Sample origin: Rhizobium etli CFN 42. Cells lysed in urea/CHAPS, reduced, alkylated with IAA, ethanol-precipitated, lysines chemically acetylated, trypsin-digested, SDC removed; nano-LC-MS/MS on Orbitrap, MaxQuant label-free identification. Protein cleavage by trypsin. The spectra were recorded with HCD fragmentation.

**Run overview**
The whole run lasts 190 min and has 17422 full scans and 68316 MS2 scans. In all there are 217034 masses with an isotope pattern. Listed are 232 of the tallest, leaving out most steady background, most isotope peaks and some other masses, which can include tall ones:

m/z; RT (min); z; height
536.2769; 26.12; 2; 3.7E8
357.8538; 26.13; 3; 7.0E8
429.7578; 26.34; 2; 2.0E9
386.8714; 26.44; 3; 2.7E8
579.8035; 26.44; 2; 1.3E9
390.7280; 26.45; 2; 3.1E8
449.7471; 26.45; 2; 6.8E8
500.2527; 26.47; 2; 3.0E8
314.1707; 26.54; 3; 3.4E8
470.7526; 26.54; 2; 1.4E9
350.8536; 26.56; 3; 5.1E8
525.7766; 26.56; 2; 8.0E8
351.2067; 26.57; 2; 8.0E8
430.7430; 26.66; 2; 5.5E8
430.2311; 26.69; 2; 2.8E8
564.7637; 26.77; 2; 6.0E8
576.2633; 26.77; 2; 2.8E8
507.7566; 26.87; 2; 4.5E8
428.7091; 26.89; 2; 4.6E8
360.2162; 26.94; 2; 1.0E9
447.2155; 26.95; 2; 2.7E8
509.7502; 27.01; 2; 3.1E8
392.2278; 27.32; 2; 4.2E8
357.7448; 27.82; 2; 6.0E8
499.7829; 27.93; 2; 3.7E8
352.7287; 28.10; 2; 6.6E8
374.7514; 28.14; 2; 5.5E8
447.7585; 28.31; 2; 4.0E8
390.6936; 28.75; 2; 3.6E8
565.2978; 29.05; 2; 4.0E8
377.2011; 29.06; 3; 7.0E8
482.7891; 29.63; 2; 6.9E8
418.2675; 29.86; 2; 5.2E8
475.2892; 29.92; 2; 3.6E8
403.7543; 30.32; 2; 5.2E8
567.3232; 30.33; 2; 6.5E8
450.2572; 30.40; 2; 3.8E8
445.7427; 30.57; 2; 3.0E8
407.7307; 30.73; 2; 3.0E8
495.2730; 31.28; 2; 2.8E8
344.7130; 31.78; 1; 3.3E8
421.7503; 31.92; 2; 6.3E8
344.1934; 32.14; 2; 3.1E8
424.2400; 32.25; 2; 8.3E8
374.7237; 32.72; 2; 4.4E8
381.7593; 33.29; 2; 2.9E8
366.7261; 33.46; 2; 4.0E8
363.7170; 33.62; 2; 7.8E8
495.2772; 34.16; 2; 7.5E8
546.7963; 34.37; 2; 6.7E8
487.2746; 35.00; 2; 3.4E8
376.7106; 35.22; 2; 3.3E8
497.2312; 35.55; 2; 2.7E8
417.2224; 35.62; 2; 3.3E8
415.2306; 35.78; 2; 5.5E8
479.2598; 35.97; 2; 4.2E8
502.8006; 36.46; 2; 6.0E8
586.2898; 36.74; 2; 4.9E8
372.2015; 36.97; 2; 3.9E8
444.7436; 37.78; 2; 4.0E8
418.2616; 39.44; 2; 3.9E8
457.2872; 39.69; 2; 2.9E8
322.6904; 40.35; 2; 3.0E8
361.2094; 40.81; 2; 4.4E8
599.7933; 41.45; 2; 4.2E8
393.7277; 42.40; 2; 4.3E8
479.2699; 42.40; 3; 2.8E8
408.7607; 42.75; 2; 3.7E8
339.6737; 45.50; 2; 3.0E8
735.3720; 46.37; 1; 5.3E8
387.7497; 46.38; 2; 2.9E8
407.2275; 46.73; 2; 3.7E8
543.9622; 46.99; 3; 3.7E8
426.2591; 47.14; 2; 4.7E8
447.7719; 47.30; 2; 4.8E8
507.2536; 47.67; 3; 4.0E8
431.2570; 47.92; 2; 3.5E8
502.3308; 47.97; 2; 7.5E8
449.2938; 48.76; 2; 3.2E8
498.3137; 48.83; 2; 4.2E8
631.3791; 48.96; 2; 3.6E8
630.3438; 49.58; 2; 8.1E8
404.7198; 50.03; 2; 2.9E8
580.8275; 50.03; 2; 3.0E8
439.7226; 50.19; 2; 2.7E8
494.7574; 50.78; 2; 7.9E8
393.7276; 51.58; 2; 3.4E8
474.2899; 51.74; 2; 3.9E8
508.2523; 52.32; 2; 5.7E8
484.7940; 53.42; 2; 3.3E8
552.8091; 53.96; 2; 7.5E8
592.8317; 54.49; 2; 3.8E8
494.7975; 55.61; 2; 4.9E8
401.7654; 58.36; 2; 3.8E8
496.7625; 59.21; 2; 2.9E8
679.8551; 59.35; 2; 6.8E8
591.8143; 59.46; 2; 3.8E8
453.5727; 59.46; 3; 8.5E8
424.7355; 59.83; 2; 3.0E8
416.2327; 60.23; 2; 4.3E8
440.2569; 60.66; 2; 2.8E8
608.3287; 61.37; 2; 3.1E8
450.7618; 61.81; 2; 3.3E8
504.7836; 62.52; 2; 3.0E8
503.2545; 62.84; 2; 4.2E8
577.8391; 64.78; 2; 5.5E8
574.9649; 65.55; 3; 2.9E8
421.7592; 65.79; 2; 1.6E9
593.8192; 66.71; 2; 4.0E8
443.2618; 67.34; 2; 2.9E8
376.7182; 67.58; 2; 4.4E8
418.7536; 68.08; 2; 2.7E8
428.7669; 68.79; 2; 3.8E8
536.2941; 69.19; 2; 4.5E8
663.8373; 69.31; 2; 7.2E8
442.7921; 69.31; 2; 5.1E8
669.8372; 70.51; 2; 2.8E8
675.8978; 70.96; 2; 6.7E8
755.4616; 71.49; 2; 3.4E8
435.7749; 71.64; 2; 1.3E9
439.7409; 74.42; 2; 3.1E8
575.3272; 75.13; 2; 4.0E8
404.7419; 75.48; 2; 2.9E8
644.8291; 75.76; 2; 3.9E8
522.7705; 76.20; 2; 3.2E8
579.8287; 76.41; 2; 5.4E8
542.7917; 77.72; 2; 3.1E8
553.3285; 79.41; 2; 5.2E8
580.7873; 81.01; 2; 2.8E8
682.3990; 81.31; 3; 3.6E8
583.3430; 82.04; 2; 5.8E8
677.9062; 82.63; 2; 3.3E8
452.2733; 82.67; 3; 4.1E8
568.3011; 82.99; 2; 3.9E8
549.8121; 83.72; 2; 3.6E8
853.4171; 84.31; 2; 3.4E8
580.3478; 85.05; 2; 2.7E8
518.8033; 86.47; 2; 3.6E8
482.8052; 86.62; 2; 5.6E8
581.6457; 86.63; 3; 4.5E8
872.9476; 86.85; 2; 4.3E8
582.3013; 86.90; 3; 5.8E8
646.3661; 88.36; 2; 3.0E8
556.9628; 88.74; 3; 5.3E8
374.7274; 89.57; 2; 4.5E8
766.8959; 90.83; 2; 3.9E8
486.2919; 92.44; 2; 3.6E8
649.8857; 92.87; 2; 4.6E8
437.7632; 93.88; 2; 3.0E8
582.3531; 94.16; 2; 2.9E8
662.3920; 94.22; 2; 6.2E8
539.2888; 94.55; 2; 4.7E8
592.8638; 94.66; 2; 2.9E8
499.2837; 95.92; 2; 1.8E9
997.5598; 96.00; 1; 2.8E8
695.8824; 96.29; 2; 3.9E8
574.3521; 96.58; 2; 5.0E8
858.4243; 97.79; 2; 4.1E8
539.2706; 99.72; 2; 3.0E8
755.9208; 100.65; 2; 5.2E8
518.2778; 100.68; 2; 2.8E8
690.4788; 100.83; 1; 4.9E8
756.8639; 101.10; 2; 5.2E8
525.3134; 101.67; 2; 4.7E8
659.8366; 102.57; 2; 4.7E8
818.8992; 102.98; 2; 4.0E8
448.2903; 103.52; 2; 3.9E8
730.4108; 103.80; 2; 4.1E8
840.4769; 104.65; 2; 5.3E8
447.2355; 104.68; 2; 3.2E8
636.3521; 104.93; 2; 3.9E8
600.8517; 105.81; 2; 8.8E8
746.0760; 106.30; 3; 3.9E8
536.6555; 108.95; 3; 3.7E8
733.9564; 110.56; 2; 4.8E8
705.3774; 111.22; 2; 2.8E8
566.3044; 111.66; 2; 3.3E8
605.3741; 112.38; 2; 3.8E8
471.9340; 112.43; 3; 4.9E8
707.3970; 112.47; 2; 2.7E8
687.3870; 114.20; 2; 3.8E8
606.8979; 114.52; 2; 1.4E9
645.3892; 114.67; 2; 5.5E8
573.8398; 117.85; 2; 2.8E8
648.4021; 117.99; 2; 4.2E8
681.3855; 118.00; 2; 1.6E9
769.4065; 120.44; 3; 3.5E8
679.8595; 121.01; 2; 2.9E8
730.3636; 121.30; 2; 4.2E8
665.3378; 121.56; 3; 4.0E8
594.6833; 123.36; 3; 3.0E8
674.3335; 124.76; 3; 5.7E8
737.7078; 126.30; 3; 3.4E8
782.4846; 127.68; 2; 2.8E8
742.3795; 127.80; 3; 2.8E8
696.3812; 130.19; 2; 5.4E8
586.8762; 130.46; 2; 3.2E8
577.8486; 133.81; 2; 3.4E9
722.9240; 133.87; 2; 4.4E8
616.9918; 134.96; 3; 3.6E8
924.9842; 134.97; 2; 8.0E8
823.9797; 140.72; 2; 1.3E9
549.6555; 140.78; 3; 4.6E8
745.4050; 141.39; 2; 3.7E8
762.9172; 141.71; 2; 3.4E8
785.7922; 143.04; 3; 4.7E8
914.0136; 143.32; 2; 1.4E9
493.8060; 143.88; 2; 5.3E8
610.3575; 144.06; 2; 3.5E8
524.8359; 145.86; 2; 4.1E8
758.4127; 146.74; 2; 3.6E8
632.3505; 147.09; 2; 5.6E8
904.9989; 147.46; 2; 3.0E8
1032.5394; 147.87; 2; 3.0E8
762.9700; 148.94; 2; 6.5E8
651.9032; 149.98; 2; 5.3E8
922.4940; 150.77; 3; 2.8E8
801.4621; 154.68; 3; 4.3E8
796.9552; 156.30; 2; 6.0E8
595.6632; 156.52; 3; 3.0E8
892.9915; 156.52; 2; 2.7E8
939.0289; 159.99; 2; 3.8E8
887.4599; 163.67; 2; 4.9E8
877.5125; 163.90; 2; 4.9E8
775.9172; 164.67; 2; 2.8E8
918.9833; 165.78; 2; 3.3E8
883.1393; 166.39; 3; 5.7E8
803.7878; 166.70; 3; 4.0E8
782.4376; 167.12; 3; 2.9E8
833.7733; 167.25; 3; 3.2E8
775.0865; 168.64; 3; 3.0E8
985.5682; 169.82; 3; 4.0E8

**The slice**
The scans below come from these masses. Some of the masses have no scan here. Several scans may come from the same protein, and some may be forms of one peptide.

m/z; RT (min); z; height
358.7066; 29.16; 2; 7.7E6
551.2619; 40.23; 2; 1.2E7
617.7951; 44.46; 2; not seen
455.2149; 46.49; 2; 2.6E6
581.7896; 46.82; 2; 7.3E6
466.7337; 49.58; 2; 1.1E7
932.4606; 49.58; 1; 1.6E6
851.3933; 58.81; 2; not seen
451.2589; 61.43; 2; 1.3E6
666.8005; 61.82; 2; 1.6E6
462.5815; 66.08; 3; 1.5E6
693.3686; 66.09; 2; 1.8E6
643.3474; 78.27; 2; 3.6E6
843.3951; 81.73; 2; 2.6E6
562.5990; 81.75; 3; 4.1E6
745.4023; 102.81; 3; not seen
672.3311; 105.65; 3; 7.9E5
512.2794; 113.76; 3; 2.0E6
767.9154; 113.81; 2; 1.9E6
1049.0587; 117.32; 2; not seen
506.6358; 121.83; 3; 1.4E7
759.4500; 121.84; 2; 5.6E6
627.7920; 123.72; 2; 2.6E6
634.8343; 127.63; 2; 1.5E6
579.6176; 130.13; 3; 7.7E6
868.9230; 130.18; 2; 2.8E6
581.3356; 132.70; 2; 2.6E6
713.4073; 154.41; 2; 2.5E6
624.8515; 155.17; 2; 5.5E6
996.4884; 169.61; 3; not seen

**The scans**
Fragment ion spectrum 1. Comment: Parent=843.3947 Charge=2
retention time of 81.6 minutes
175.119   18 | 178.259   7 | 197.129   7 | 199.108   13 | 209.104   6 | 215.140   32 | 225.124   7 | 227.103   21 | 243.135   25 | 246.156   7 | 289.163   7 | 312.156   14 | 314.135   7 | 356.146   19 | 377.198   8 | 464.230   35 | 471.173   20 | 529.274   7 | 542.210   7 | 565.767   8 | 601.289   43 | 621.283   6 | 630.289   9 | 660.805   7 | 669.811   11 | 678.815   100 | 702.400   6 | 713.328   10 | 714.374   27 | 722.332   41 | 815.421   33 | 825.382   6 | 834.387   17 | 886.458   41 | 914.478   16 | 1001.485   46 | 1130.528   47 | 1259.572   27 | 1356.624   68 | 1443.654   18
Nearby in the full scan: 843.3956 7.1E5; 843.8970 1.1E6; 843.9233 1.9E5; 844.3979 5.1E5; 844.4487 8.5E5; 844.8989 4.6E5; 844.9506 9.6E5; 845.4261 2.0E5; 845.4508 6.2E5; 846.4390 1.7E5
Peptide matches:
1) ELSPEEDATLHSMAR [firm]
Fragment matches: {"y12++": 678.82, "y12+": 1356.62, "y10+": 1130.53, "y9+": 1001.49, "y5+": 601.29, "y13++": 722.33, "y8+": 886.46, "y4+": 464.23, "y7+": 815.42, "a2+": 215.14, "y6+": 714.37, "y11+": 1259.57, "b2+": 243.14, "int PE": 227.10, "int PEED": 471.17, "int PEE": 356.15, "y1+": 175.12, "y13+": 1443.65, "p-H2O++": 834.39, "b3-H2O+": 312.16, "int PE-CO": 199.11, "y12-H2O++": 669.81, "y13-H2O++": 713.33, "y11++": 630.29, "y3+": 377.20, "y10++": 565.77, "int SPE": 314.14, "y2+": 246.16, "int PEEDA": 542.21, "b2-H2O+": 225.12, "y11-H2O++": 621.28}

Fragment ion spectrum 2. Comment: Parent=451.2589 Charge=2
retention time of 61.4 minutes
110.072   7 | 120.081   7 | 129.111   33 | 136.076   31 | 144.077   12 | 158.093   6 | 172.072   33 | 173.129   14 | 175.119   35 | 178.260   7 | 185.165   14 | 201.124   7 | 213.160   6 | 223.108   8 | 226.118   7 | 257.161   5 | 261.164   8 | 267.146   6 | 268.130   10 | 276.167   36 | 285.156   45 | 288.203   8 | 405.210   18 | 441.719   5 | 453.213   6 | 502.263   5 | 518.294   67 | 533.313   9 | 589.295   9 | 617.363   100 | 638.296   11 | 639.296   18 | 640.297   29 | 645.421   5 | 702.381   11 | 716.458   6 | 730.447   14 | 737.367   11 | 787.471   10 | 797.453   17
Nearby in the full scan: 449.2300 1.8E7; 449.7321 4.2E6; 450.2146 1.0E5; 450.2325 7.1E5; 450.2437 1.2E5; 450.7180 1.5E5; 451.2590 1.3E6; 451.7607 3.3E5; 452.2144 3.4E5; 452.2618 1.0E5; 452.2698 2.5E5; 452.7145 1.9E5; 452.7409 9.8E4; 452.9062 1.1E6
Peptide matches:
1) NGLVIETR [firm]
Fragment matches: {"y5+": 617.36, "y4+": 518.29, "b3+": 285.16, "y2+": 276.17, "y1+": 175.12, "b2+": 172.07, "y3+": 405.21, "int LV-CO": 185.17, "y6+": 730.45, "a2+": 144.08, "y7+": 787.47, "b3-NH3+": 268.13, "b3-H2O+": 267.15, "int LV": 213.16, "y1-NH3+": 158.09, "a3+": 257.16}

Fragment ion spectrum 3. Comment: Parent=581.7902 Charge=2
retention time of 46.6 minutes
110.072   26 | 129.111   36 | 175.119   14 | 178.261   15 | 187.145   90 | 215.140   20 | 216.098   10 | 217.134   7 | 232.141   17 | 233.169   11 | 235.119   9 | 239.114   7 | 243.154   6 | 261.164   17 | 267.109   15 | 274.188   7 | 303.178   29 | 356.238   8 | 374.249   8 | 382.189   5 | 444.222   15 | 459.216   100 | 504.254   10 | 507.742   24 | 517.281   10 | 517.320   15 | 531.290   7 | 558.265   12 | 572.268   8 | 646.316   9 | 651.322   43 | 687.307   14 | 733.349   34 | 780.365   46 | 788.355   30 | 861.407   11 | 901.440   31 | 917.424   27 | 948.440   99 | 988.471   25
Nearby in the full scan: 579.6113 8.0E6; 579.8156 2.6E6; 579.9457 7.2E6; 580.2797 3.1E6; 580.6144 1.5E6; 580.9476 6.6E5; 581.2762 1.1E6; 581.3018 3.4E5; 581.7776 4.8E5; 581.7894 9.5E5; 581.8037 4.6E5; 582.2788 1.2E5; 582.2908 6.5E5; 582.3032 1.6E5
Peptide matches:
1) TISQSDLDQR [firm]
Fragment matches: {"y8+": 948.44, "a2+": 187.15, "y6+": 733.35, "y2+": 303.18, "b2+": 215.14, "y1+": 175.12, "y7+": 861.41, "y5+": 646.32, "y4+": 531.29}

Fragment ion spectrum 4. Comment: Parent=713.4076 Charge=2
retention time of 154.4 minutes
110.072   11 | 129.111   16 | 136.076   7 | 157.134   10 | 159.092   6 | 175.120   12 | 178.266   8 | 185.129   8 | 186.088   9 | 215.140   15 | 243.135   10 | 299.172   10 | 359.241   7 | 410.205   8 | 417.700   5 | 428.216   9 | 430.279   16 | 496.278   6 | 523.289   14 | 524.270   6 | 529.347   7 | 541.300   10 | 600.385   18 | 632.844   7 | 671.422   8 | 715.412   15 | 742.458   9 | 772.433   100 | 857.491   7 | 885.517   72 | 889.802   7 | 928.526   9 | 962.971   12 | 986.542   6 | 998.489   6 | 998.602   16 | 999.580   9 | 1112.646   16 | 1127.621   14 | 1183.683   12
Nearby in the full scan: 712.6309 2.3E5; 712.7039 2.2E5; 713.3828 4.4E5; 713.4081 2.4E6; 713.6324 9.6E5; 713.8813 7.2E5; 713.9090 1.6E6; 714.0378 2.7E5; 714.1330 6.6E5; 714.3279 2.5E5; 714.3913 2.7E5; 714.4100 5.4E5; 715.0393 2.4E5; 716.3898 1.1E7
Peptide matches:
1) ELANLLGGEIQLR [firm]
Fragment matches: {"y7+": 772.43, "y8+": 885.52, "y10+": 1112.65, "y9+": 998.60, "y6+": 715.41, "a2+": 215.14, "b5-H2O+": 523.29, "y1+": 175.12, "y11+": 1183.68, "b2+": 243.14, "int LAN": 299.17, "b5+": 541.30, "b4+": 428.22, "int AN": 186.09, "b4-H2O+": 410.21, "y4+": 529.35, "b5-NH3+": 524.27}
Likely interfering peptide: IAPGWLENHAILAAEHGAAADAAGLAIAR (4+, m/z 713.38): b2+ 185.13, y3+ 359.24, y4+ 430.28, y6+ 600.39, y7+ 671.42, y8+ 742.46, y9+ 857.49, y10+ 928.53, y13+ 1127.62

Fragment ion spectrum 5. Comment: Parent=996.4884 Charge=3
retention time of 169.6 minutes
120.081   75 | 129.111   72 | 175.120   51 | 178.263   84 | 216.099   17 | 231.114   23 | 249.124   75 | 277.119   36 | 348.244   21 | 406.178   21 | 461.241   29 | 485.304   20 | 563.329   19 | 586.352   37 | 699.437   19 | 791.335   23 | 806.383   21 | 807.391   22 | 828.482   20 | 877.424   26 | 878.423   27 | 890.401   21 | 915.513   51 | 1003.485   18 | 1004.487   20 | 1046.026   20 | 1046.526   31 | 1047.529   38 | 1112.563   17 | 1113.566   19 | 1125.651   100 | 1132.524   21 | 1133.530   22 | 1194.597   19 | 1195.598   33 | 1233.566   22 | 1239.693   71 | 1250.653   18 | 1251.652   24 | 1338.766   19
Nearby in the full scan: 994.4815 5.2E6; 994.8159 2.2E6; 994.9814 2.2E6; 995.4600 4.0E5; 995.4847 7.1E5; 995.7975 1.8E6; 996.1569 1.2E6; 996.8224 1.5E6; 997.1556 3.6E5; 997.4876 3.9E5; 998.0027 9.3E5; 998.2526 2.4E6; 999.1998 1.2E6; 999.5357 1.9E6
Peptide matches: unassigned

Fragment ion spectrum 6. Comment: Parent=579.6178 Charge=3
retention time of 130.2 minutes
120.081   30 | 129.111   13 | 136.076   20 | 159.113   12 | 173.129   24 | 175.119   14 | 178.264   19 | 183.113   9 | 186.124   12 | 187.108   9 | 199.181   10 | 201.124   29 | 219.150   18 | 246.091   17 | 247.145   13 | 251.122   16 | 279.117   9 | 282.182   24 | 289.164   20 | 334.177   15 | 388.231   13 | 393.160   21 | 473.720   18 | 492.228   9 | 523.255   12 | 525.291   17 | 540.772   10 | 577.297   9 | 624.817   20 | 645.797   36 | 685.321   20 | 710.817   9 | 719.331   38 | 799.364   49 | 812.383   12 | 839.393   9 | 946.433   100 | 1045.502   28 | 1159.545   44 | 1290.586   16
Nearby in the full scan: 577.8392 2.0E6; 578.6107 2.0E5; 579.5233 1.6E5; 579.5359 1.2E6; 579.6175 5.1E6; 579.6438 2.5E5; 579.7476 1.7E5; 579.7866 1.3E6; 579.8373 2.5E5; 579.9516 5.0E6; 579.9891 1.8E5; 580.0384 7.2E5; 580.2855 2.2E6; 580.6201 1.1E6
Peptide matches:
1) ISVFMNVFNC(+57.02)HVNR [firm]
Fragment matches: {"y7+": 946.43, "y6+": 799.36, "y9+": 1159.55, "y11++": 719.33, "y10++": 645.80, "imm F": 120.08, "b2+": 201.12, "y8+": 1045.50, "b3-H2O+": 282.18, "a2+": 173.13, "int FMN": 393.16, "y5+": 685.32, "y2+": 289.16, "y7++": 473.72, "int VF-CO": 219.15, "y4+": 525.29, "int MN": 246.09, "y10+": 1290.59, "int FM-CO": 251.12, "int SVF": 334.18, "y1+": 175.12, "y3+": 388.23, "int VF": 247.15, "int SV-CO": 159.11, "y8++": 523.26, "y13++": 812.38, "int VFMN": 492.23, "int FM": 279.12, "y11-NH3++": 710.82, "b2-H2O+": 183.11, "int SV": 187.11}

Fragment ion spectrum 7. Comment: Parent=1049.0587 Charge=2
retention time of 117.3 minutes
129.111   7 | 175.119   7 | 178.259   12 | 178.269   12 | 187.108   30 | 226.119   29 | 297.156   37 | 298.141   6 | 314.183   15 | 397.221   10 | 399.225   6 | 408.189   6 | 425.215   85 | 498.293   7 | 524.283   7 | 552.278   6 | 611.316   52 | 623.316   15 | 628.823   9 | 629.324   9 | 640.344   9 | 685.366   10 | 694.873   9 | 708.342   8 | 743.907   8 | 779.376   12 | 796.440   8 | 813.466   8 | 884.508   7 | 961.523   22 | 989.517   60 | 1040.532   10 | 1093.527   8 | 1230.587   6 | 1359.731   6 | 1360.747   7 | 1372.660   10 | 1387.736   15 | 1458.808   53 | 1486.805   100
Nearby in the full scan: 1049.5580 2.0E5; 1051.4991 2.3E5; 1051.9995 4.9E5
Peptide matches:
1) GHLRDEAPIPTSLVPQAQPA [good]
Fragment matches: {"b14+": 1486.81, "int PQAQ": 425.22, "b9+": 989.52, "a14+": 1458.81, "y6+": 611.32, "y3-H2O+": 297.16, "y2+": 187.11, "int PQ": 226.12, "a9+": 961.52, "b13+": 1387.74, "b7+": 779.38, "b13-H2O++": 685.37, "b12-H2O++ iso1": 629.32, "b12-H2O++": 628.82, "b14++": 743.91, "b6+": 708.34, "int PTSLV": 498.29, "int IPTS": 399.23, "y3-NH3+": 298.14}

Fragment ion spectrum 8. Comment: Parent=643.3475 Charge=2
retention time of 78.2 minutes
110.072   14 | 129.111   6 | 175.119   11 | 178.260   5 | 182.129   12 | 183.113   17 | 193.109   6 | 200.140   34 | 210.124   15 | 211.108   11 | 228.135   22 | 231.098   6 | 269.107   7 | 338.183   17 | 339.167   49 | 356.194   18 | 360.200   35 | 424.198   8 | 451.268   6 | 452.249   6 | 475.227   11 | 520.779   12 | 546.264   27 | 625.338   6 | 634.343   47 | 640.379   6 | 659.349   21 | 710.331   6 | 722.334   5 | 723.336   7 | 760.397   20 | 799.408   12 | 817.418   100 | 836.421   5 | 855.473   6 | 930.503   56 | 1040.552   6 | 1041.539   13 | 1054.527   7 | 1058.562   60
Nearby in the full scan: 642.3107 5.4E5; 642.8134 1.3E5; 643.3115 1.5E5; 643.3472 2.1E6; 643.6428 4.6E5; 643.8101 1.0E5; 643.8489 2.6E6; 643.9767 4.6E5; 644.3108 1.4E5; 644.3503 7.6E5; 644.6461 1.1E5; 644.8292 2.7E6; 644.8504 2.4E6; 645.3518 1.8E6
Peptide matches:
1) QVQLGTLADGQR [firm]
Fragment matches: {"y8+": 817.42, "y10+": 1058.56, "y9+": 930.50, "b3-NH3+": 339.17, "p-H2O++": 634.34, "y3+": 360.20, "a2+": 200.14, "y5+": 546.26, "b2+": 228.14, "y6+": 659.35, "y7+": 760.40, "b3+": 356.19, "b3-H2O+": 338.18, "b2-H2O+": 210.12, "y10-NH3+": 1041.54, "y8-H2O+": 799.41, "y10-H2O++": 520.78, "y1+": 175.12, "y4+": 475.23, "b2-NH3+": 211.11, "b4-NH3+": 452.25, "b4-H2O+": 451.27, "y10-H2O+": 1040.55}

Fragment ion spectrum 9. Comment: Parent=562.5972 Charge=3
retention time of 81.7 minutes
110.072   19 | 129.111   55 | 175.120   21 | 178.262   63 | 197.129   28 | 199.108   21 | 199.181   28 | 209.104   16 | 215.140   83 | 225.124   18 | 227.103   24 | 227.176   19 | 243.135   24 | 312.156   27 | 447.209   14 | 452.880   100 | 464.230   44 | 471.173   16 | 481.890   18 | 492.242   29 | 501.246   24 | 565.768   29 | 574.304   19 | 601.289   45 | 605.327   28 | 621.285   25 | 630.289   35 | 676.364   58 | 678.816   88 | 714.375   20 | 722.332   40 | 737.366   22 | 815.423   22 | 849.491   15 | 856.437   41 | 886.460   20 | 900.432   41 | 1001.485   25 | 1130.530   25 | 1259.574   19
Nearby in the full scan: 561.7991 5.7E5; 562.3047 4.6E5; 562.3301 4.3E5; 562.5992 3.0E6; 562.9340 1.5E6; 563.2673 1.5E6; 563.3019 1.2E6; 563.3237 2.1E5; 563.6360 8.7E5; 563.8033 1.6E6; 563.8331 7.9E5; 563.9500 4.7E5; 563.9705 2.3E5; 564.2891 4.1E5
The same neutral mass as scan 1, in a different charge state and at about the same time. The peaks in common include scan 1's y8+, y9+, y10+, y10++, y11+, y11++, y12++ and y13++.
Peptide matches:
1) ELSPEEDATLHSMAR [firm]
Fragment matches: {"y12+++": 452.88, "y12++": 678.82, "a2+": 215.14, "y5+": 601.29, "y4+": 464.23, "y13++": 722.33, "y11++": 630.29, "y9-H2O++": 492.24, "y10++": 565.77, "b3-H2O+": 312.16, "y11-H2O++": 621.29, "y10+": 1130.53, "y9+": 1001.49, "int PE": 227.10, "b2+": 243.14, "y9++": 501.25, "y7+": 815.42, "int PE-CO": 199.11, "y1+": 175.12, "y8+": 886.46, "y6+": 714.38, "y11+": 1259.57, "imm H": 110.07, "b2-H2O+": 225.12, "y13+++": 481.89, "int PEED": 471.17}

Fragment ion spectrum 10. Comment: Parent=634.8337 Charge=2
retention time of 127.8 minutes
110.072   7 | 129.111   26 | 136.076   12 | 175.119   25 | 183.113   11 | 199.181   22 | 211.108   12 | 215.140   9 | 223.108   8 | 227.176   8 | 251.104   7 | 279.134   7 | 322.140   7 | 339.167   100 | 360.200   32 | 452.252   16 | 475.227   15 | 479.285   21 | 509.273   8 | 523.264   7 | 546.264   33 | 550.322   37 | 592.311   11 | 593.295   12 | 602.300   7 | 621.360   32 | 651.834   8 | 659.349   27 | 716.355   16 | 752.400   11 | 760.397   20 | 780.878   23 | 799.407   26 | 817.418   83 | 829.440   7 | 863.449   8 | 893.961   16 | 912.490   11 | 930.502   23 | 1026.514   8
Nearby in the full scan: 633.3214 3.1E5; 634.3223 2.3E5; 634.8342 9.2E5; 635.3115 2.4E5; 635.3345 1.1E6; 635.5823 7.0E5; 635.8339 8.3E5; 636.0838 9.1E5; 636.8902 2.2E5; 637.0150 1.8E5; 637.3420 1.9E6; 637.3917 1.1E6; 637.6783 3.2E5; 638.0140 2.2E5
Relative to scan 8, the neutral mass is about 17.03 Da lighter. Recurring here: scan 8's y1+, y3+, y4+, y5+, y6+, y7+, y8+ and y9+. Shifted by that mass: that scan's b2+ to 211.11, b3+ to 339.17.
Peptide matches:
1) (-17.03)-QVQLGTLADGQR [firm]
Fragment matches: {"b3+": 339.17, "y8+": 817.42, "y5+": 546.26, "y3+": 360.20, "y6+": 659.35, "y8-H2O+": 799.41, "y1+": 175.12, "y9+": 930.50, "y7+": 760.40, "b4+": 452.25, "y4+": 475.23, "b6-NH3+": 593.30, "b2+": 211.11, "y9-H2O+": 912.49, "a2+": 183.11, "b6-H2O+": 592.31, "int TL": 215.14, "b5+": 509.27, "b3-NH3+": 322.14}

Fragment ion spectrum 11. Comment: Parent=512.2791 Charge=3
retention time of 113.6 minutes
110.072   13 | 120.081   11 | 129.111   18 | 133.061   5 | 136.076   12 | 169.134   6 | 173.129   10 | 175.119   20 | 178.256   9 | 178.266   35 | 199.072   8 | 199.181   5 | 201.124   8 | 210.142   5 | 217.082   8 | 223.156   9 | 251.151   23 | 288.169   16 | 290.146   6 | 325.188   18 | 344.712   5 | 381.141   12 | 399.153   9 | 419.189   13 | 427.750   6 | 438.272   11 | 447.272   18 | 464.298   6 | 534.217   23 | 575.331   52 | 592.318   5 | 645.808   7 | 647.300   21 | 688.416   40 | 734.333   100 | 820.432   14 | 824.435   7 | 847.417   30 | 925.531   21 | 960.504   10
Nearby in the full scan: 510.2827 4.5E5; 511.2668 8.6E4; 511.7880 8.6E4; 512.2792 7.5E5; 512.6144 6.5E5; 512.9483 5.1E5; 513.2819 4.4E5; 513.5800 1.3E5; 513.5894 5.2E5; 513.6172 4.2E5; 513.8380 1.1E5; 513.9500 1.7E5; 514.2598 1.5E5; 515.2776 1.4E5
Peptide matches:
1) HIPVQIISLDEDR [firm]
Fragment matches: {"y6+": 734.33, "b5+": 575.33, "b6+": 688.42, "y7+": 847.42, "y4+": 534.22, "b2+": 251.15, "y5+": 647.30, "y1+": 175.12, "int PVQ": 325.19, "b4+": 447.27, "b5++": 288.17, "imm H": 110.07, "y3+": 419.19, "int IPVQ": 438.27, "y8+": 960.50, "int IS-CO": 173.13, "a2+": 223.16, "int IS": 201.12, "y2+": 290.15, "b6++": 344.71}

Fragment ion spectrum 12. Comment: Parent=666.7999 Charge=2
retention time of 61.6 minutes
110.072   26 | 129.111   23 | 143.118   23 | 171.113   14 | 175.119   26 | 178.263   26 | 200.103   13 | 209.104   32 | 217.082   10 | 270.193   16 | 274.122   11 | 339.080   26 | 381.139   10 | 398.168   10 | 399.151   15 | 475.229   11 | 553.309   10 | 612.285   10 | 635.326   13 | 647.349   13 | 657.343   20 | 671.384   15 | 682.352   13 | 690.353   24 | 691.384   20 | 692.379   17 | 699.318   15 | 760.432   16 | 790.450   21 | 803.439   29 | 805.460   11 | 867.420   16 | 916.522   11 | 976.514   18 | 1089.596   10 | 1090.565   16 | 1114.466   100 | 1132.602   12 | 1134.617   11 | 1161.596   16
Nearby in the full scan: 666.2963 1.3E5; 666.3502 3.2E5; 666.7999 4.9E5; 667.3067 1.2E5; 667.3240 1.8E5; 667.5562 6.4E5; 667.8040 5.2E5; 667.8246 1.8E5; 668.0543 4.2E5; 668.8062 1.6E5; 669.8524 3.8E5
Peptide matches:
1) RLPADESDDDLS [good]
Fragment matches: {"b10+": 1114.47, "b2+": 270.19, "b6+": 682.35, "b5+": 553.31}

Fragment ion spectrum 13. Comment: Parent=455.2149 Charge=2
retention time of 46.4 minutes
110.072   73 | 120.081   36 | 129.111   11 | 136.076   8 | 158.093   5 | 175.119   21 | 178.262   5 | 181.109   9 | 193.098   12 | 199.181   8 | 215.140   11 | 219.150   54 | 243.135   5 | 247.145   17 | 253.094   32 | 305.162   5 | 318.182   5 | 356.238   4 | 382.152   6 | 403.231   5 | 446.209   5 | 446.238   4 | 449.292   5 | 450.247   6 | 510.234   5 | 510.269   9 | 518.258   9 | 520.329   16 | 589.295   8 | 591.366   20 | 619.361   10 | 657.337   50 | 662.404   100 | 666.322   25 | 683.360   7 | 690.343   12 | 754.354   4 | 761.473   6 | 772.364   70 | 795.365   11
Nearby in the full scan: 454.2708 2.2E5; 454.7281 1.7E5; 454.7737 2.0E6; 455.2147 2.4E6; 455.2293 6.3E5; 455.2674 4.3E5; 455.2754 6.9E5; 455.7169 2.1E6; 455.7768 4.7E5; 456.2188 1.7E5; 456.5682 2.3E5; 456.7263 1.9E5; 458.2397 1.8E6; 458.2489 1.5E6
Peptide matches:
1) HDFSTFR [firm]
Fragment matches: {"imm H": 110.07, "y6+": 772.36, "y5+": 657.34, "imm F": 120.08, "b2+": 253.09, "y1+": 175.12, "y4+": 510.27, "b3-H2O+": 382.15, "p-H2O++": 446.21, "y2-NH3+": 305.16, "y1-NH3+": 158.09, "y6-H2O+": 754.35}

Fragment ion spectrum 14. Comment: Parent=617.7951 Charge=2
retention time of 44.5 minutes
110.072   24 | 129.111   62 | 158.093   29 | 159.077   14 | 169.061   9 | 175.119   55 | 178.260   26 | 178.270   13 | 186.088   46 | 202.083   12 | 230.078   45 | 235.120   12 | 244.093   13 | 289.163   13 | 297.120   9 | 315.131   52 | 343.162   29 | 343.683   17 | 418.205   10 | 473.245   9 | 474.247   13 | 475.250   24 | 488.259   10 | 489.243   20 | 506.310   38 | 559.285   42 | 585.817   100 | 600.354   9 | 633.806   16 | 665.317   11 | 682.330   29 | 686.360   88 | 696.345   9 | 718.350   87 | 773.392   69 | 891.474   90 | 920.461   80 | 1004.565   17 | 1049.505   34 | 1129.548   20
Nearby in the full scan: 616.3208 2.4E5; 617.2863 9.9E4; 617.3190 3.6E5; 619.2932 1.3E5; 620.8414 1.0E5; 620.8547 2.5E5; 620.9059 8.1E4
Peptide matches:
1) NAEFSPTGQQR [firm]
Fragment matches: {"y6+": 686.36, "y8+": 920.46, "y7+": 773.39, "y1+": 175.12, "b3+": 315.13, "b2+": 186.09, "y9+": 1049.51, "a2+": 158.09, "int SPTG": 343.16, "y6++": 343.68, "y4+": 488.26, "b3-H2O+": 297.12, "b2-NH3+": 169.06}

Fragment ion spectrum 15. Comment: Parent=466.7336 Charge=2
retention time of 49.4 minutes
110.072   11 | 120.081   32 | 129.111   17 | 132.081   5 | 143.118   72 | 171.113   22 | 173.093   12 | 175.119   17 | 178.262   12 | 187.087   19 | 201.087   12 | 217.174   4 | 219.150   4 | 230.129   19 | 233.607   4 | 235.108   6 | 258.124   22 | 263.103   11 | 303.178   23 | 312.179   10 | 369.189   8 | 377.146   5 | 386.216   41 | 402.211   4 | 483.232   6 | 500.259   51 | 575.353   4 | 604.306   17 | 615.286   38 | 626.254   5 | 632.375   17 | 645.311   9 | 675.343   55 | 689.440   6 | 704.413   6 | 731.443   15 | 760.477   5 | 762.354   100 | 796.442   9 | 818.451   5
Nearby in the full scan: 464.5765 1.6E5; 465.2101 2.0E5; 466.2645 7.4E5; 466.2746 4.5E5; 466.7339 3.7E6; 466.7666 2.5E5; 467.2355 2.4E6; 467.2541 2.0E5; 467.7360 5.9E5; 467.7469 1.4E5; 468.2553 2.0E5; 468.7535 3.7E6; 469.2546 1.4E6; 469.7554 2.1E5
Peptide matches:
1) AVFDNPGGR [good]
Fragment matches: {"y7+": 762.35, "a2+": 143.12, "y5+": 500.26, "y4+": 386.22, "y6+": 615.29, "imm F": 120.08, "b2+": 171.11, "y1+": 175.12, "int FD": 263.10, "y4-NH3+": 369.19, "y5-NH3+": 483.23, "int FD-CO": 235.11, "int FDN": 377.15}

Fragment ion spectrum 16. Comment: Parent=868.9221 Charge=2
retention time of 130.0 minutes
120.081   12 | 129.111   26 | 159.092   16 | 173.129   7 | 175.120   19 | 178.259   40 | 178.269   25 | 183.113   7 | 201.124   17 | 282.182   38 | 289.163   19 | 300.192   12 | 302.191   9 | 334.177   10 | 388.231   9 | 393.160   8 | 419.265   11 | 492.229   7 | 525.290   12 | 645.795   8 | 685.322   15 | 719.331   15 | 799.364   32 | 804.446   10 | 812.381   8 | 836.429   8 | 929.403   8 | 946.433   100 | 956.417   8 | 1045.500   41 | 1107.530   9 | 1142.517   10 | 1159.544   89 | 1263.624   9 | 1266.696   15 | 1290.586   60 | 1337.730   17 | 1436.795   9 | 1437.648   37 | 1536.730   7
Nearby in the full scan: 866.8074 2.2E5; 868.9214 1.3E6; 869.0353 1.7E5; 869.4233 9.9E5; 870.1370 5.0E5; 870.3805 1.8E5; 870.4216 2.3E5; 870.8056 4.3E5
The same neutral mass as scan 6, at another charge and at about the same time. Recurring here: that scan's y6+, y7+, y8+, y9+, y10+, y10++, y11++ and y13++.
Peptide matches:
1) ISVFMNVFNC(+57.02)HVNR [firm]
Fragment matches: {"y7+": 946.43, "y9+": 1159.54, "y10+": 1290.59, "y8+": 1045.50, "b3-H2O+": 282.18, "y11+": 1437.65, "y6+": 799.36, "y1+": 175.12, "y2+": 289.16, "b2+": 201.12, "y5+": 685.32, "y11++": 719.33, "b3+": 300.19, "y4+": 525.29, "imm F": 120.08, "int SVF": 334.18, "y9-NH3+": 1142.52, "y3+": 388.23, "y10++": 645.80, "y13++": 812.38, "int FMN": 393.16, "y7-NH3+": 929.40, "b2-H2O+": 183.11, "y12+": 1536.73, "a2+": 173.13, "int VFMN": 492.23}

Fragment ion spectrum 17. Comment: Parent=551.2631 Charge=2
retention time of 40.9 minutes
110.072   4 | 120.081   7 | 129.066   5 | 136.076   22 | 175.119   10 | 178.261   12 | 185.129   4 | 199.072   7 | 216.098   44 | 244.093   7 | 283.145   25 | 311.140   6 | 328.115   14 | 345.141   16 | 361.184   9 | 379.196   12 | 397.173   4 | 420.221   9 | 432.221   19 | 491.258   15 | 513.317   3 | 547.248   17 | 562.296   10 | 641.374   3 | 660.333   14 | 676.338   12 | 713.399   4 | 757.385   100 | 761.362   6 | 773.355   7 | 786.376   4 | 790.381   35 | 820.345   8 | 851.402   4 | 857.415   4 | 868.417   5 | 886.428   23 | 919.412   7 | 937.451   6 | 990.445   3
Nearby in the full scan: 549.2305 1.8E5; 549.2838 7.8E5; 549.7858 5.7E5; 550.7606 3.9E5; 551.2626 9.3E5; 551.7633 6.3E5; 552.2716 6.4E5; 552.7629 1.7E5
Peptide matches:
1) TNEPLDAGER [firm]
Fragment matches: {"y7+": 757.39, "b2+": 216.10, "y8+": 886.43, "y4+": 432.22, "y5+": 547.25, "b3+": 345.14, "y6+": 660.33, "b3-NH3+": 328.12, "y7++": 379.20, "y1+": 175.12, "y3+": 361.18, "int NE": 244.09, "b2-NH3+": 199.07, "y8-H2O+": 868.42, "int AG": 129.07}

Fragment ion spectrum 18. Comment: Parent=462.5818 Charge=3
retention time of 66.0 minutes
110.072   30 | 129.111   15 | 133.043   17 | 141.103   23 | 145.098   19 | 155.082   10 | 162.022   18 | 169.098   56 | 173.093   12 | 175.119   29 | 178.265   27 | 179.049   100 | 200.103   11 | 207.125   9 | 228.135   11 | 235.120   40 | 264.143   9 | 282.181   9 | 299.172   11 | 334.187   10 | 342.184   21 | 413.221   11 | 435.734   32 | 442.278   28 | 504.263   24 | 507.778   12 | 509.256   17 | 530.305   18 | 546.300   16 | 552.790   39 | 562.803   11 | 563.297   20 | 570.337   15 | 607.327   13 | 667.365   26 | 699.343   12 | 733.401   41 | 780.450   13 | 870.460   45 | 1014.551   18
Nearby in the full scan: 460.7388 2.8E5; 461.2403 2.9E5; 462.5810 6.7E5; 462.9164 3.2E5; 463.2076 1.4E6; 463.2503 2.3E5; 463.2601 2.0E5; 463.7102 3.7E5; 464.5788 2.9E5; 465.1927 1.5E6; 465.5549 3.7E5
Peptide matches:
1) ATAQSFLHNQIR [firm]
Fragment matches: {"imm H": 110.07, "y1+": 175.12, "y5+": 667.37, "y9-NH3++": 563.30, "a2+": 145.10, "y4+": 530.31, "y8+": 1014.55, "y10++": 607.33, "y6+": 780.45, "b2+": 173.09, "y8++": 507.78, "y9-H2O++": 562.80, "b2-H2O+": 155.08, "y5++": 334.19}

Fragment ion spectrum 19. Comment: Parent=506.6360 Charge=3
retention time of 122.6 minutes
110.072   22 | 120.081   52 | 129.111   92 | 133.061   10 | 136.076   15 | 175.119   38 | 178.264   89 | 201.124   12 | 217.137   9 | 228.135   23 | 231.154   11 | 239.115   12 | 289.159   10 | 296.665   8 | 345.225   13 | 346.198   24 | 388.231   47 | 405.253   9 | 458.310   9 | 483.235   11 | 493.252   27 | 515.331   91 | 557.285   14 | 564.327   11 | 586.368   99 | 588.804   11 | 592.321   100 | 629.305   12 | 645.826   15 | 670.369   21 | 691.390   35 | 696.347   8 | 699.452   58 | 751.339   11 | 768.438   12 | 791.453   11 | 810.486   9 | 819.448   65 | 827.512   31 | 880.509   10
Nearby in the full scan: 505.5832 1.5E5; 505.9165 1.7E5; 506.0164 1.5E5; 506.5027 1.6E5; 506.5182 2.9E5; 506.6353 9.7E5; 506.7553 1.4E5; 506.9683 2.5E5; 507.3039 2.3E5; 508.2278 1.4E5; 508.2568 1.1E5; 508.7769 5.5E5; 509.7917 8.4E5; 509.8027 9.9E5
Peptide matches:
1) HGQIGVVQIAGLVAR [firm]
Fragment matches: {"b6+": 592.32, "y6+": 586.37, "y5+": 515.33, "b8+": 819.45, "y7+": 699.45, "y1+": 175.12, "b7+": 691.39, "y8+": 827.51, "b5+": 493.25, "b7++": 346.20, "int VQ": 228.14, "imm H": 110.07, "y3+": 345.23, "a6+": 564.33, "a8+": 791.45, "y8-NH3+": 810.49, "y4+": 458.31, "b6++": 296.67}

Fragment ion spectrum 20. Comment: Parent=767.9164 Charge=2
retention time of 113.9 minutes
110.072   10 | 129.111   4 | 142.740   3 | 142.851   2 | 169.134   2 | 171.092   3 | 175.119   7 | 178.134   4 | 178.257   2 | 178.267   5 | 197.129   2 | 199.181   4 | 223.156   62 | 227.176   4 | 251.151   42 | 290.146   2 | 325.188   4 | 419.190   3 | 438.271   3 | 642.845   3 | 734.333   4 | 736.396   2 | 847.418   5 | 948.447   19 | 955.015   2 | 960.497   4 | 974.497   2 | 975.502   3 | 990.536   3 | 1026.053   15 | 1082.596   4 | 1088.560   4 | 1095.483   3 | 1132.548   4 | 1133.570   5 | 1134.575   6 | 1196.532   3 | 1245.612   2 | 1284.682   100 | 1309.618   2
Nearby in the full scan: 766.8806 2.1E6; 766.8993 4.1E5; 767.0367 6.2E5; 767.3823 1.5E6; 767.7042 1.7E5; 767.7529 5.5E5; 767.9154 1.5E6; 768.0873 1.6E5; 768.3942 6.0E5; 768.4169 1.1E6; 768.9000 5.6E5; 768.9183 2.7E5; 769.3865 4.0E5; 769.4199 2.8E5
Same neutral mass as scan 11, in a different charge state and at about the same time. Shared peaks include that scan's b2+, y1+, y2+, y3+, y6+, y7+ and y8+.
Peptide matches:
1) HIPVQIISLDEDR [firm]
Fragment matches: {"y11+": 1284.68, "a2+": 223.16, "b2+": 251.15, "imm H": 110.07, "y1+": 175.12, "y7+": 847.42, "y8+": 960.50, "y9+": 1088.56, "int II": 227.18, "y6+": 734.33, "int PVQ": 325.19, "int II-CO": 199.18, "y3+": 419.19, "int IPVQ": 438.27, "y11++": 642.85, "y2+": 290.15, "int PV-CO": 169.13, "int PV": 197.13}

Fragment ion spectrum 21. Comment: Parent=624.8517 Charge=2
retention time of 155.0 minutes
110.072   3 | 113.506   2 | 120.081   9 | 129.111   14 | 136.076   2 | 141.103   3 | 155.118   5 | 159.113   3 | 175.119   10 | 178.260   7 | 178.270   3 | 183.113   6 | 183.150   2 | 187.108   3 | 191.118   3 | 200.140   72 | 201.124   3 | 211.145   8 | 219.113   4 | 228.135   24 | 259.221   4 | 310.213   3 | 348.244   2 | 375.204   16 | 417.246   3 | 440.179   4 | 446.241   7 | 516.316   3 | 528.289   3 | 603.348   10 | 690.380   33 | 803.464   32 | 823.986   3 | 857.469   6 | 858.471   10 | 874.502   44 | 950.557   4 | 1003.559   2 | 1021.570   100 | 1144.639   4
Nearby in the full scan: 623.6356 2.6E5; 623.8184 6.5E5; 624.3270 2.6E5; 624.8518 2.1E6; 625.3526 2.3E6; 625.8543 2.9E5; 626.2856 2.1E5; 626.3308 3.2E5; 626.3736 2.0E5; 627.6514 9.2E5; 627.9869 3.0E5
Peptide matches:
1) NIFALSSVLER [firm]
Fragment matches: {"y9+": 1021.57, "a2+": 200.14, "y8+": 874.50, "y6+": 690.38, "y7+": 803.46, "b2+": 228.14, "b3+": 375.20, "y5+": 603.35, "y1+": 175.12, "imm F": 120.08, "b4+": 446.24, "y8-NH3+": 857.47, "int LS-H2O": 183.11, "int FA": 219.11, "int LS": 201.12, "y3+": 417.25, "int SV-CO": 159.11, "int SV": 187.11, "y4+": 516.32, "int FA-CO": 191.12, "y9-H2O+": 1003.56}

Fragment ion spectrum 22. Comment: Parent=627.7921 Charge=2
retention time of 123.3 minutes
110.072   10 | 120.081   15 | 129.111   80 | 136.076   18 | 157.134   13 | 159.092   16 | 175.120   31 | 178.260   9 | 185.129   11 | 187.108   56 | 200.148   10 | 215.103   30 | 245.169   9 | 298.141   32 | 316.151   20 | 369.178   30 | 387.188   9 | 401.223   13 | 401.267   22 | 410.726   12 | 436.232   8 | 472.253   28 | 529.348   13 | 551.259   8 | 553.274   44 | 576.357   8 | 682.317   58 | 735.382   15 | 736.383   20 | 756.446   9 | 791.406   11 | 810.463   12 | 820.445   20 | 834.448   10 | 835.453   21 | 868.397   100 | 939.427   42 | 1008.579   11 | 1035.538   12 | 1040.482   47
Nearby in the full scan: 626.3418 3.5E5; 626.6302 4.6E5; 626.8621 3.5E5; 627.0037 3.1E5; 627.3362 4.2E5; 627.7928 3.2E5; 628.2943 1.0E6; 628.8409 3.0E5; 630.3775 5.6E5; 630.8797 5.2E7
Peptide matches:
1) DVTAWESFSGR [firm]
Fragment matches: {"y7+": 868.40, "y6+": 682.32, "a2+": 187.11, "y9+": 1040.48, "y5+": 553.27, "y8+": 939.43, "b3-H2O+": 298.14, "y1+": 175.12, "b2+": 215.10, "b4-H2O+": 369.18, "b3+": 316.15, "imm W": 159.09, "imm F": 120.08, "b4+": 387.19}

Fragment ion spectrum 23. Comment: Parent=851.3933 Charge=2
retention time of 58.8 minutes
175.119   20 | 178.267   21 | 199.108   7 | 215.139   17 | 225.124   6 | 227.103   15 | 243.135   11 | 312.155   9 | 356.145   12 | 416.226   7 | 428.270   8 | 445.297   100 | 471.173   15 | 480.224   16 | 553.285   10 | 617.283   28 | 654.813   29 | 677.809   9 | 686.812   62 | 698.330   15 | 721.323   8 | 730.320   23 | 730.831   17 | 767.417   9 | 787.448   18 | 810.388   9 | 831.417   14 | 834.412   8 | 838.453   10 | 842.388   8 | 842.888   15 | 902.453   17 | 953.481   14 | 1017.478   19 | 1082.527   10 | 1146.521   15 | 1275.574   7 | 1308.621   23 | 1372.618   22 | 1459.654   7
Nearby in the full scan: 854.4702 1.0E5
Against scan 1, this peptide measures about 16.00 Da heavier. The peaks in common include scan 1's b2+ and y1+. Moved by the same mass: scan 1's y4+ to 480.22, y5+ to 617.28, y7+ to 831.42, y8+ to 902.45, y9+ to 1017.48.
Peptide matches:
1) ELSPEEDATLHSM(+15.99)AR [firm]
Fragment matches: {"y12++": 686.81, "y12-CH4SO++": 654.81, "y5+": 617.28, "y12-CH4SO+": 1308.62, "y12+": 1372.62, "y1+": 175.12, "y9+": 1017.48, "a2+": 215.14, "y8+": 902.45, "y4+": 480.22, "int PE": 227.10, "y10+": 1146.52, "p-H2O++ iso1": 842.89, "int PEED": 471.17, "y7+": 831.42, "y9-CH4SO+": 953.48, "int PEE": 356.15, "b2+": 243.14, "y10-CH4SO+": 1082.53, "y8-CH4SO+": 838.45, "y5-CH4SO+": 553.29, "y7-CH4SO+": 767.42, "b3-H2O+": 312.16, "y12-H2O++": 677.81, "p-H2O++": 842.39, "y13-H2O++": 721.32, "int PE-CO": 199.11, "y11+": 1275.57, "y13+": 1459.65, "y4-CH4SO+": 416.23, "b2-H2O+": 225.12}

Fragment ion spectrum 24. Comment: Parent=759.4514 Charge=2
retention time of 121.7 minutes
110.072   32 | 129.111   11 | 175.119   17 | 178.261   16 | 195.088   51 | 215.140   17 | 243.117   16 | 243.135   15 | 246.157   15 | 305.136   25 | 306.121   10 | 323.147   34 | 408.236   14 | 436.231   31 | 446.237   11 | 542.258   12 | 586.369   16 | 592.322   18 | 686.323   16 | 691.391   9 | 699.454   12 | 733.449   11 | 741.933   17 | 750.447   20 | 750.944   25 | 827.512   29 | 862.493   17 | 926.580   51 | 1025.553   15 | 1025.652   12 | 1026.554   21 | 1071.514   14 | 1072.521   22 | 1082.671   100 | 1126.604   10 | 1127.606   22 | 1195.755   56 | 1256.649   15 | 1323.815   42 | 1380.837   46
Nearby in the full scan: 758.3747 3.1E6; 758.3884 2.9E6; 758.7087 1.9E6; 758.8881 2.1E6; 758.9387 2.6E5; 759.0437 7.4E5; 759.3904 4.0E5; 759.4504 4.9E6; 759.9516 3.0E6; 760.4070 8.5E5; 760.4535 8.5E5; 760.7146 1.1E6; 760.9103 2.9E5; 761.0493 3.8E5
The same neutral mass as scan 19, in a different charge state. The peaks in common include that scan's b6+, b7+, y1+, y6+, y7+ and y8+.
Peptide matches:
1) HGQIGVVQIAGLVAR [firm]
Fragment matches: {"y11+": 1082.67, "y12+": 1195.76, "b2+": 195.09, "y9+": 926.58, "y14+": 1380.84, "y13+": 1323.82, "b3+": 323.15, "imm H": 110.07, "b4+": 436.23, "y8+": 827.51, "p-NH3++": 750.94, "b3-H2O+": 305.14, "p-H2O++": 750.45, "b6+": 592.32, "y1+": 175.12, "y6+": 586.37, "y2+": 246.16, "a4+": 408.24, "y7+": 699.45, "y10+": 1025.65, "b3-NH3+": 306.12, "b7+": 691.39}

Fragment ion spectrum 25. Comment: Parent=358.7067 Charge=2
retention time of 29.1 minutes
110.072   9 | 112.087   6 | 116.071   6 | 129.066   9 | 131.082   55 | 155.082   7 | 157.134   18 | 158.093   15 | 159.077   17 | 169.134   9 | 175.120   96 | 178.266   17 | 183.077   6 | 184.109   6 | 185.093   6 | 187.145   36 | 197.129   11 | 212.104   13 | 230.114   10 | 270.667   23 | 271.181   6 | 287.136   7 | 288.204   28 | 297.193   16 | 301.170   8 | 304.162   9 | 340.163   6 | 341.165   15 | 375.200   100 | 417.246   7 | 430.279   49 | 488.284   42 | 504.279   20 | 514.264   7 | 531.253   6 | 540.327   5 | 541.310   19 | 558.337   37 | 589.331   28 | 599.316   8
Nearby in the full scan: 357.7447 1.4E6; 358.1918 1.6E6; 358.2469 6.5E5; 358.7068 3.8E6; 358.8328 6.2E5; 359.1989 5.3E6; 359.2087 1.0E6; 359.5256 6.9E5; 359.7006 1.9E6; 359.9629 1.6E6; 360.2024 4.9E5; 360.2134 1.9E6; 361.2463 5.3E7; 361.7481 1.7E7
Peptide matches:
1) SAQAALR [tentative]
Fragment matches: {"y1+": 175.12, "a2+": 131.08, "y4+": 430.28, "y5+": 558.34, "y2+": 288.20, "y5-NH3+": 541.31, "b2+": 159.08, "y1-NH3+": 158.09, "b3+": 287.14, "imm R-NH3": 112.09, "b4-H2O+": 340.16, "y2-NH3+": 271.18}

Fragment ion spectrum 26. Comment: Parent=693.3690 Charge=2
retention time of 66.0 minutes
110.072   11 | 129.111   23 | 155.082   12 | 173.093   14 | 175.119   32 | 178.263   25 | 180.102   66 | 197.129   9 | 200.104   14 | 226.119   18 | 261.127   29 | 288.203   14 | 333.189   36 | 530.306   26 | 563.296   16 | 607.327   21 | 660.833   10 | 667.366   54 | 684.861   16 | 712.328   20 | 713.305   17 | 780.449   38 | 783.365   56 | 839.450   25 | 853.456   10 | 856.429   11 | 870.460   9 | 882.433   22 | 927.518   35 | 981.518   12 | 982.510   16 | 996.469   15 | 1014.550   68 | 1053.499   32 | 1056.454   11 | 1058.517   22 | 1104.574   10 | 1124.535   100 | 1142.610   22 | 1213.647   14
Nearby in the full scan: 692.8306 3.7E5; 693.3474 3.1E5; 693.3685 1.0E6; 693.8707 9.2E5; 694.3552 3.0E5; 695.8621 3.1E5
The same neutral mass as scan 18, at another charge and at about the same time. The peaks in common include that scan's b2+, y1+, y4+, y5+, y6+, y8+ and y10++.
Peptide matches:
1) ATAQSFLHNQIR [firm]
Fragment matches: {"y8+": 1014.55, "y5+": 667.37, "y6+": 780.45, "y7+": 927.52, "y1+": 175.12, "y4+": 530.31, "y9+": 1142.61, "y10++": 607.33, "b3-H2O+": 226.12, "p-NH3++": 684.86, "y9-NH3++": 563.30, "y10+": 1213.65, "int AQ": 200.10, "y2+": 288.20, "b2+": 173.09, "b2-H2O+": 155.08, "b8+": 856.43, "imm H": 110.07}
Likely interfering peptide: IM(+15.99)AGNVATYDGTR (2+, m/z 692.83): b2+ 261.13, y3+ 333.19, y6+ 712.33, y7+ 783.37, y8+ 882.43, y10+ 1053.50, y11+ 1124.54

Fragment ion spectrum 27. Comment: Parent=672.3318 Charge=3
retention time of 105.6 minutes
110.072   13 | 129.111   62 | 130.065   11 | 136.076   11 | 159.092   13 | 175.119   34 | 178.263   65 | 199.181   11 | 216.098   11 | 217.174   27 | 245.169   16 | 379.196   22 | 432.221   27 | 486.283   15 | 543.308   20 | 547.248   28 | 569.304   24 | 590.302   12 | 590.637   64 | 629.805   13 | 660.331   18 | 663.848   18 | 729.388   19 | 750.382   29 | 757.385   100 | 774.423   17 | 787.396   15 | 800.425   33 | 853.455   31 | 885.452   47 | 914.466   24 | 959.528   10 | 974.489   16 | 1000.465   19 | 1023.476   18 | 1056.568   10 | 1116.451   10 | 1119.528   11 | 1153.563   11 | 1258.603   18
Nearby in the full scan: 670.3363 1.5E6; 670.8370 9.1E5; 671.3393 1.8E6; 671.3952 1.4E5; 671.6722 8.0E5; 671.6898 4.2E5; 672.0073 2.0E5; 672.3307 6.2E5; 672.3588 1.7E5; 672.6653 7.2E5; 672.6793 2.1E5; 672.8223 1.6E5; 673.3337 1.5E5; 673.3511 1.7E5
Relative to scan 17, this peptide measures about 913.46 Da heavier. Shared peaks include scan 17's y1+, y4+, y5+, y6+, y7+ and y7++. Shifted by that mass: that scan's b3+ to 1258.60 (b10+ here).
Peptide matches:
1) RILC(+57.02)WANTNEPLDAGER [firm]
Fragment matches: {"y7+": 757.39, "y1+": 175.12, "b6+": 800.43, "y5+": 547.25, "y4+": 432.22, "b7+": 914.47, "y7++": 379.20, "b4+": 543.31, "b5+": 729.39, "y9+": 1000.47, "b10+": 1258.60, "y6+": 660.33, "imm W": 159.09, "b10++": 629.81}

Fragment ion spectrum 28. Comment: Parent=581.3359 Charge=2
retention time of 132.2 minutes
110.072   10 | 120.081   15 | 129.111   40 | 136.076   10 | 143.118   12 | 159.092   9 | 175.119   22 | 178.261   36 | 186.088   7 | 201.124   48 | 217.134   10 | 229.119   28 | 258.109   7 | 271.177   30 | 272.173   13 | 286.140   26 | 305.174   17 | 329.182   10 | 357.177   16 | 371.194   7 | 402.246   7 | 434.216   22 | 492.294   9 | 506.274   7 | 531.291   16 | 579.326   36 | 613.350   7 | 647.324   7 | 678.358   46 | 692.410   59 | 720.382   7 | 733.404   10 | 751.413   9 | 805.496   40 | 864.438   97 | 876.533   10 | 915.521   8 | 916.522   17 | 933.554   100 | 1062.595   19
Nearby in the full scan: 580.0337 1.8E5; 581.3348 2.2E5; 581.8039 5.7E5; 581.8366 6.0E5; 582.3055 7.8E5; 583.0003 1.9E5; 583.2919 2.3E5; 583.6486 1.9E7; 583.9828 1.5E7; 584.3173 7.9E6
Peptide matches:
1) VEGAILSVAFR [firm]
Fragment matches: {"y9+": 933.55, "y6+": 692.41, "a2+": 201.12, "y7+": 805.50, "y5+": 579.33, "b2+": 229.12, "b3+": 286.14, "y1+": 175.12, "y10+": 1062.60, "y9-NH3+": 916.52, "b4+": 357.18, "imm F": 120.08, "y8+": 876.53, "a4+": 329.18, "y4+": 492.29, "int EGA": 258.11, "int EGAI": 371.19}

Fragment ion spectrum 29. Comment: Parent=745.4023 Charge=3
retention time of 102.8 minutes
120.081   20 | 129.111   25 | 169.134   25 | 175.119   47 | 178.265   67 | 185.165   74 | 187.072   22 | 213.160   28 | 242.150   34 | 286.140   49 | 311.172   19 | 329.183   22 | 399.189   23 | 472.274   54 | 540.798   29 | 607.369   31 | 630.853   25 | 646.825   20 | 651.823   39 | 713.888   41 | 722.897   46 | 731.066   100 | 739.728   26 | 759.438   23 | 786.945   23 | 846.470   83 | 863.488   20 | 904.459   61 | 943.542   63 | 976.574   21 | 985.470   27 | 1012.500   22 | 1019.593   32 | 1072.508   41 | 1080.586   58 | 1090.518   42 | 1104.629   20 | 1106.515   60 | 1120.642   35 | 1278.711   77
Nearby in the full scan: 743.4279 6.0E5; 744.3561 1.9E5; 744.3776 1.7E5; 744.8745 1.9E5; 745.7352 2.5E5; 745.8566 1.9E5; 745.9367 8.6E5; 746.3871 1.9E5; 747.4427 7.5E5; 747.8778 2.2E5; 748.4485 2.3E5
Peptide matches: unidentified

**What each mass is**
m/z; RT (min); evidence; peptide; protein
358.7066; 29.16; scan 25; SAQAALR (only a guess); mexE1, if the peptide is right
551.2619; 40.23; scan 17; TNEPLDAGER; psd
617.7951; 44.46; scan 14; NAEFSPTGQQR; cytochrome-c oxidase (Q8KLH7)
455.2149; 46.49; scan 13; HDFSTFR; truA
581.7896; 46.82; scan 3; TISQSDLDQR; mexE1
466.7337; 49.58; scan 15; AVFDNPGGR; mexE1
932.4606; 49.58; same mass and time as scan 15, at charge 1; AVFDNPGGR; mexE1
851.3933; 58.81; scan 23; ELSPEEDATLHSM(+15.99)AR; histidine kinase (Q2JZ31)
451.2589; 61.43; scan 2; NGLVIETR; psd
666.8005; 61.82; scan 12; RLPADESDDDLS; truA
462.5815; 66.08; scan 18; ATAQSFLHNQIR; truA
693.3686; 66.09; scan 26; ATAQSFLHNQIR; truA
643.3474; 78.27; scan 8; QVQLGTLADGQR; mexE1
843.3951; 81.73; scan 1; ELSPEEDATLHSMAR; histidine kinase (Q2JZ31)
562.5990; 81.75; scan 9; ELSPEEDATLHSMAR; histidine kinase (Q2JZ31)
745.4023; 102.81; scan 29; unassigned; -
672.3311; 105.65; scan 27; RILC(+57.02)WANTNEPLDAGER; psd
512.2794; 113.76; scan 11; HIPVQIISLDEDR; histidine kinase (Q2JZ31)
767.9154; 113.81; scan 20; HIPVQIISLDEDR; histidine kinase (Q2JZ31)
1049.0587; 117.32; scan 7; GHLRDEAPIPTSLVPQAQPA; cytochrome-c oxidase (Q8KLH7)
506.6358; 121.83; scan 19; HGQIGVVQIAGLVAR; psd
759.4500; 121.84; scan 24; HGQIGVVQIAGLVAR; psd
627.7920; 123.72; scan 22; DVTAWESFSGR; mexE1
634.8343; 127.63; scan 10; (-17.03)-QVQLGTLADGQR; mexE1
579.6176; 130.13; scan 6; ISVFMNVFNC(+57.02)HVNR; psd
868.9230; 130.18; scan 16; ISVFMNVFNC(+57.02)HVNR; psd
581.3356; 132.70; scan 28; VEGAILSVAFR; mexE1
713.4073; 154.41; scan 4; ELANLLGGEIQLR; histidine kinase (Q2JZ31)
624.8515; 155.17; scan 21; NIFALSSVLER; histidine kinase (Q2JZ31)
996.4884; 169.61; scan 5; unassigned; -

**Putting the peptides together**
- Scans 1, 4, 9, 11, 20, 21 and 23: 4 peptides of histidine kinase (RHE_PF00265, Q2JZ31). These scans cover residues 1635-1647, 1784-1796, 1916-1930 and 1990-2000 of its 2099 residues.
- Scans 2, 6, 16, 17, 19, 24 and 27: 5 peptides of Phosphatidylserine decarboxylase proenzyme (psd, Q2KAC2). These scans cover residues 98-111 and 143-182 of its 232 residues.
- Scans 3, 8, 10, 15, 22 and 28: 5 peptides of Multidrug-efflux system secretion protein, HlyD family (mexE1, Q2K4X4). These scans cover residues 59-69, 82-92, 147-156, 290-298 and 347-358 of its 396 residues. Scan 25 may belong here too.
- Scans 7 and 14: 2 peptides of cytochrome-c oxidase (RHE_PD00296, Q8KLH7). These scans cover residues 50-60 and 520-539 of its 540 residues.
- Scans 12, 13, 18 and 26: 3 peptides of tRNA pseudouridine synthase A (truA, Q2KD49). These scans cover residues 154-160, 189-200 and 256-267 of its 267 residues.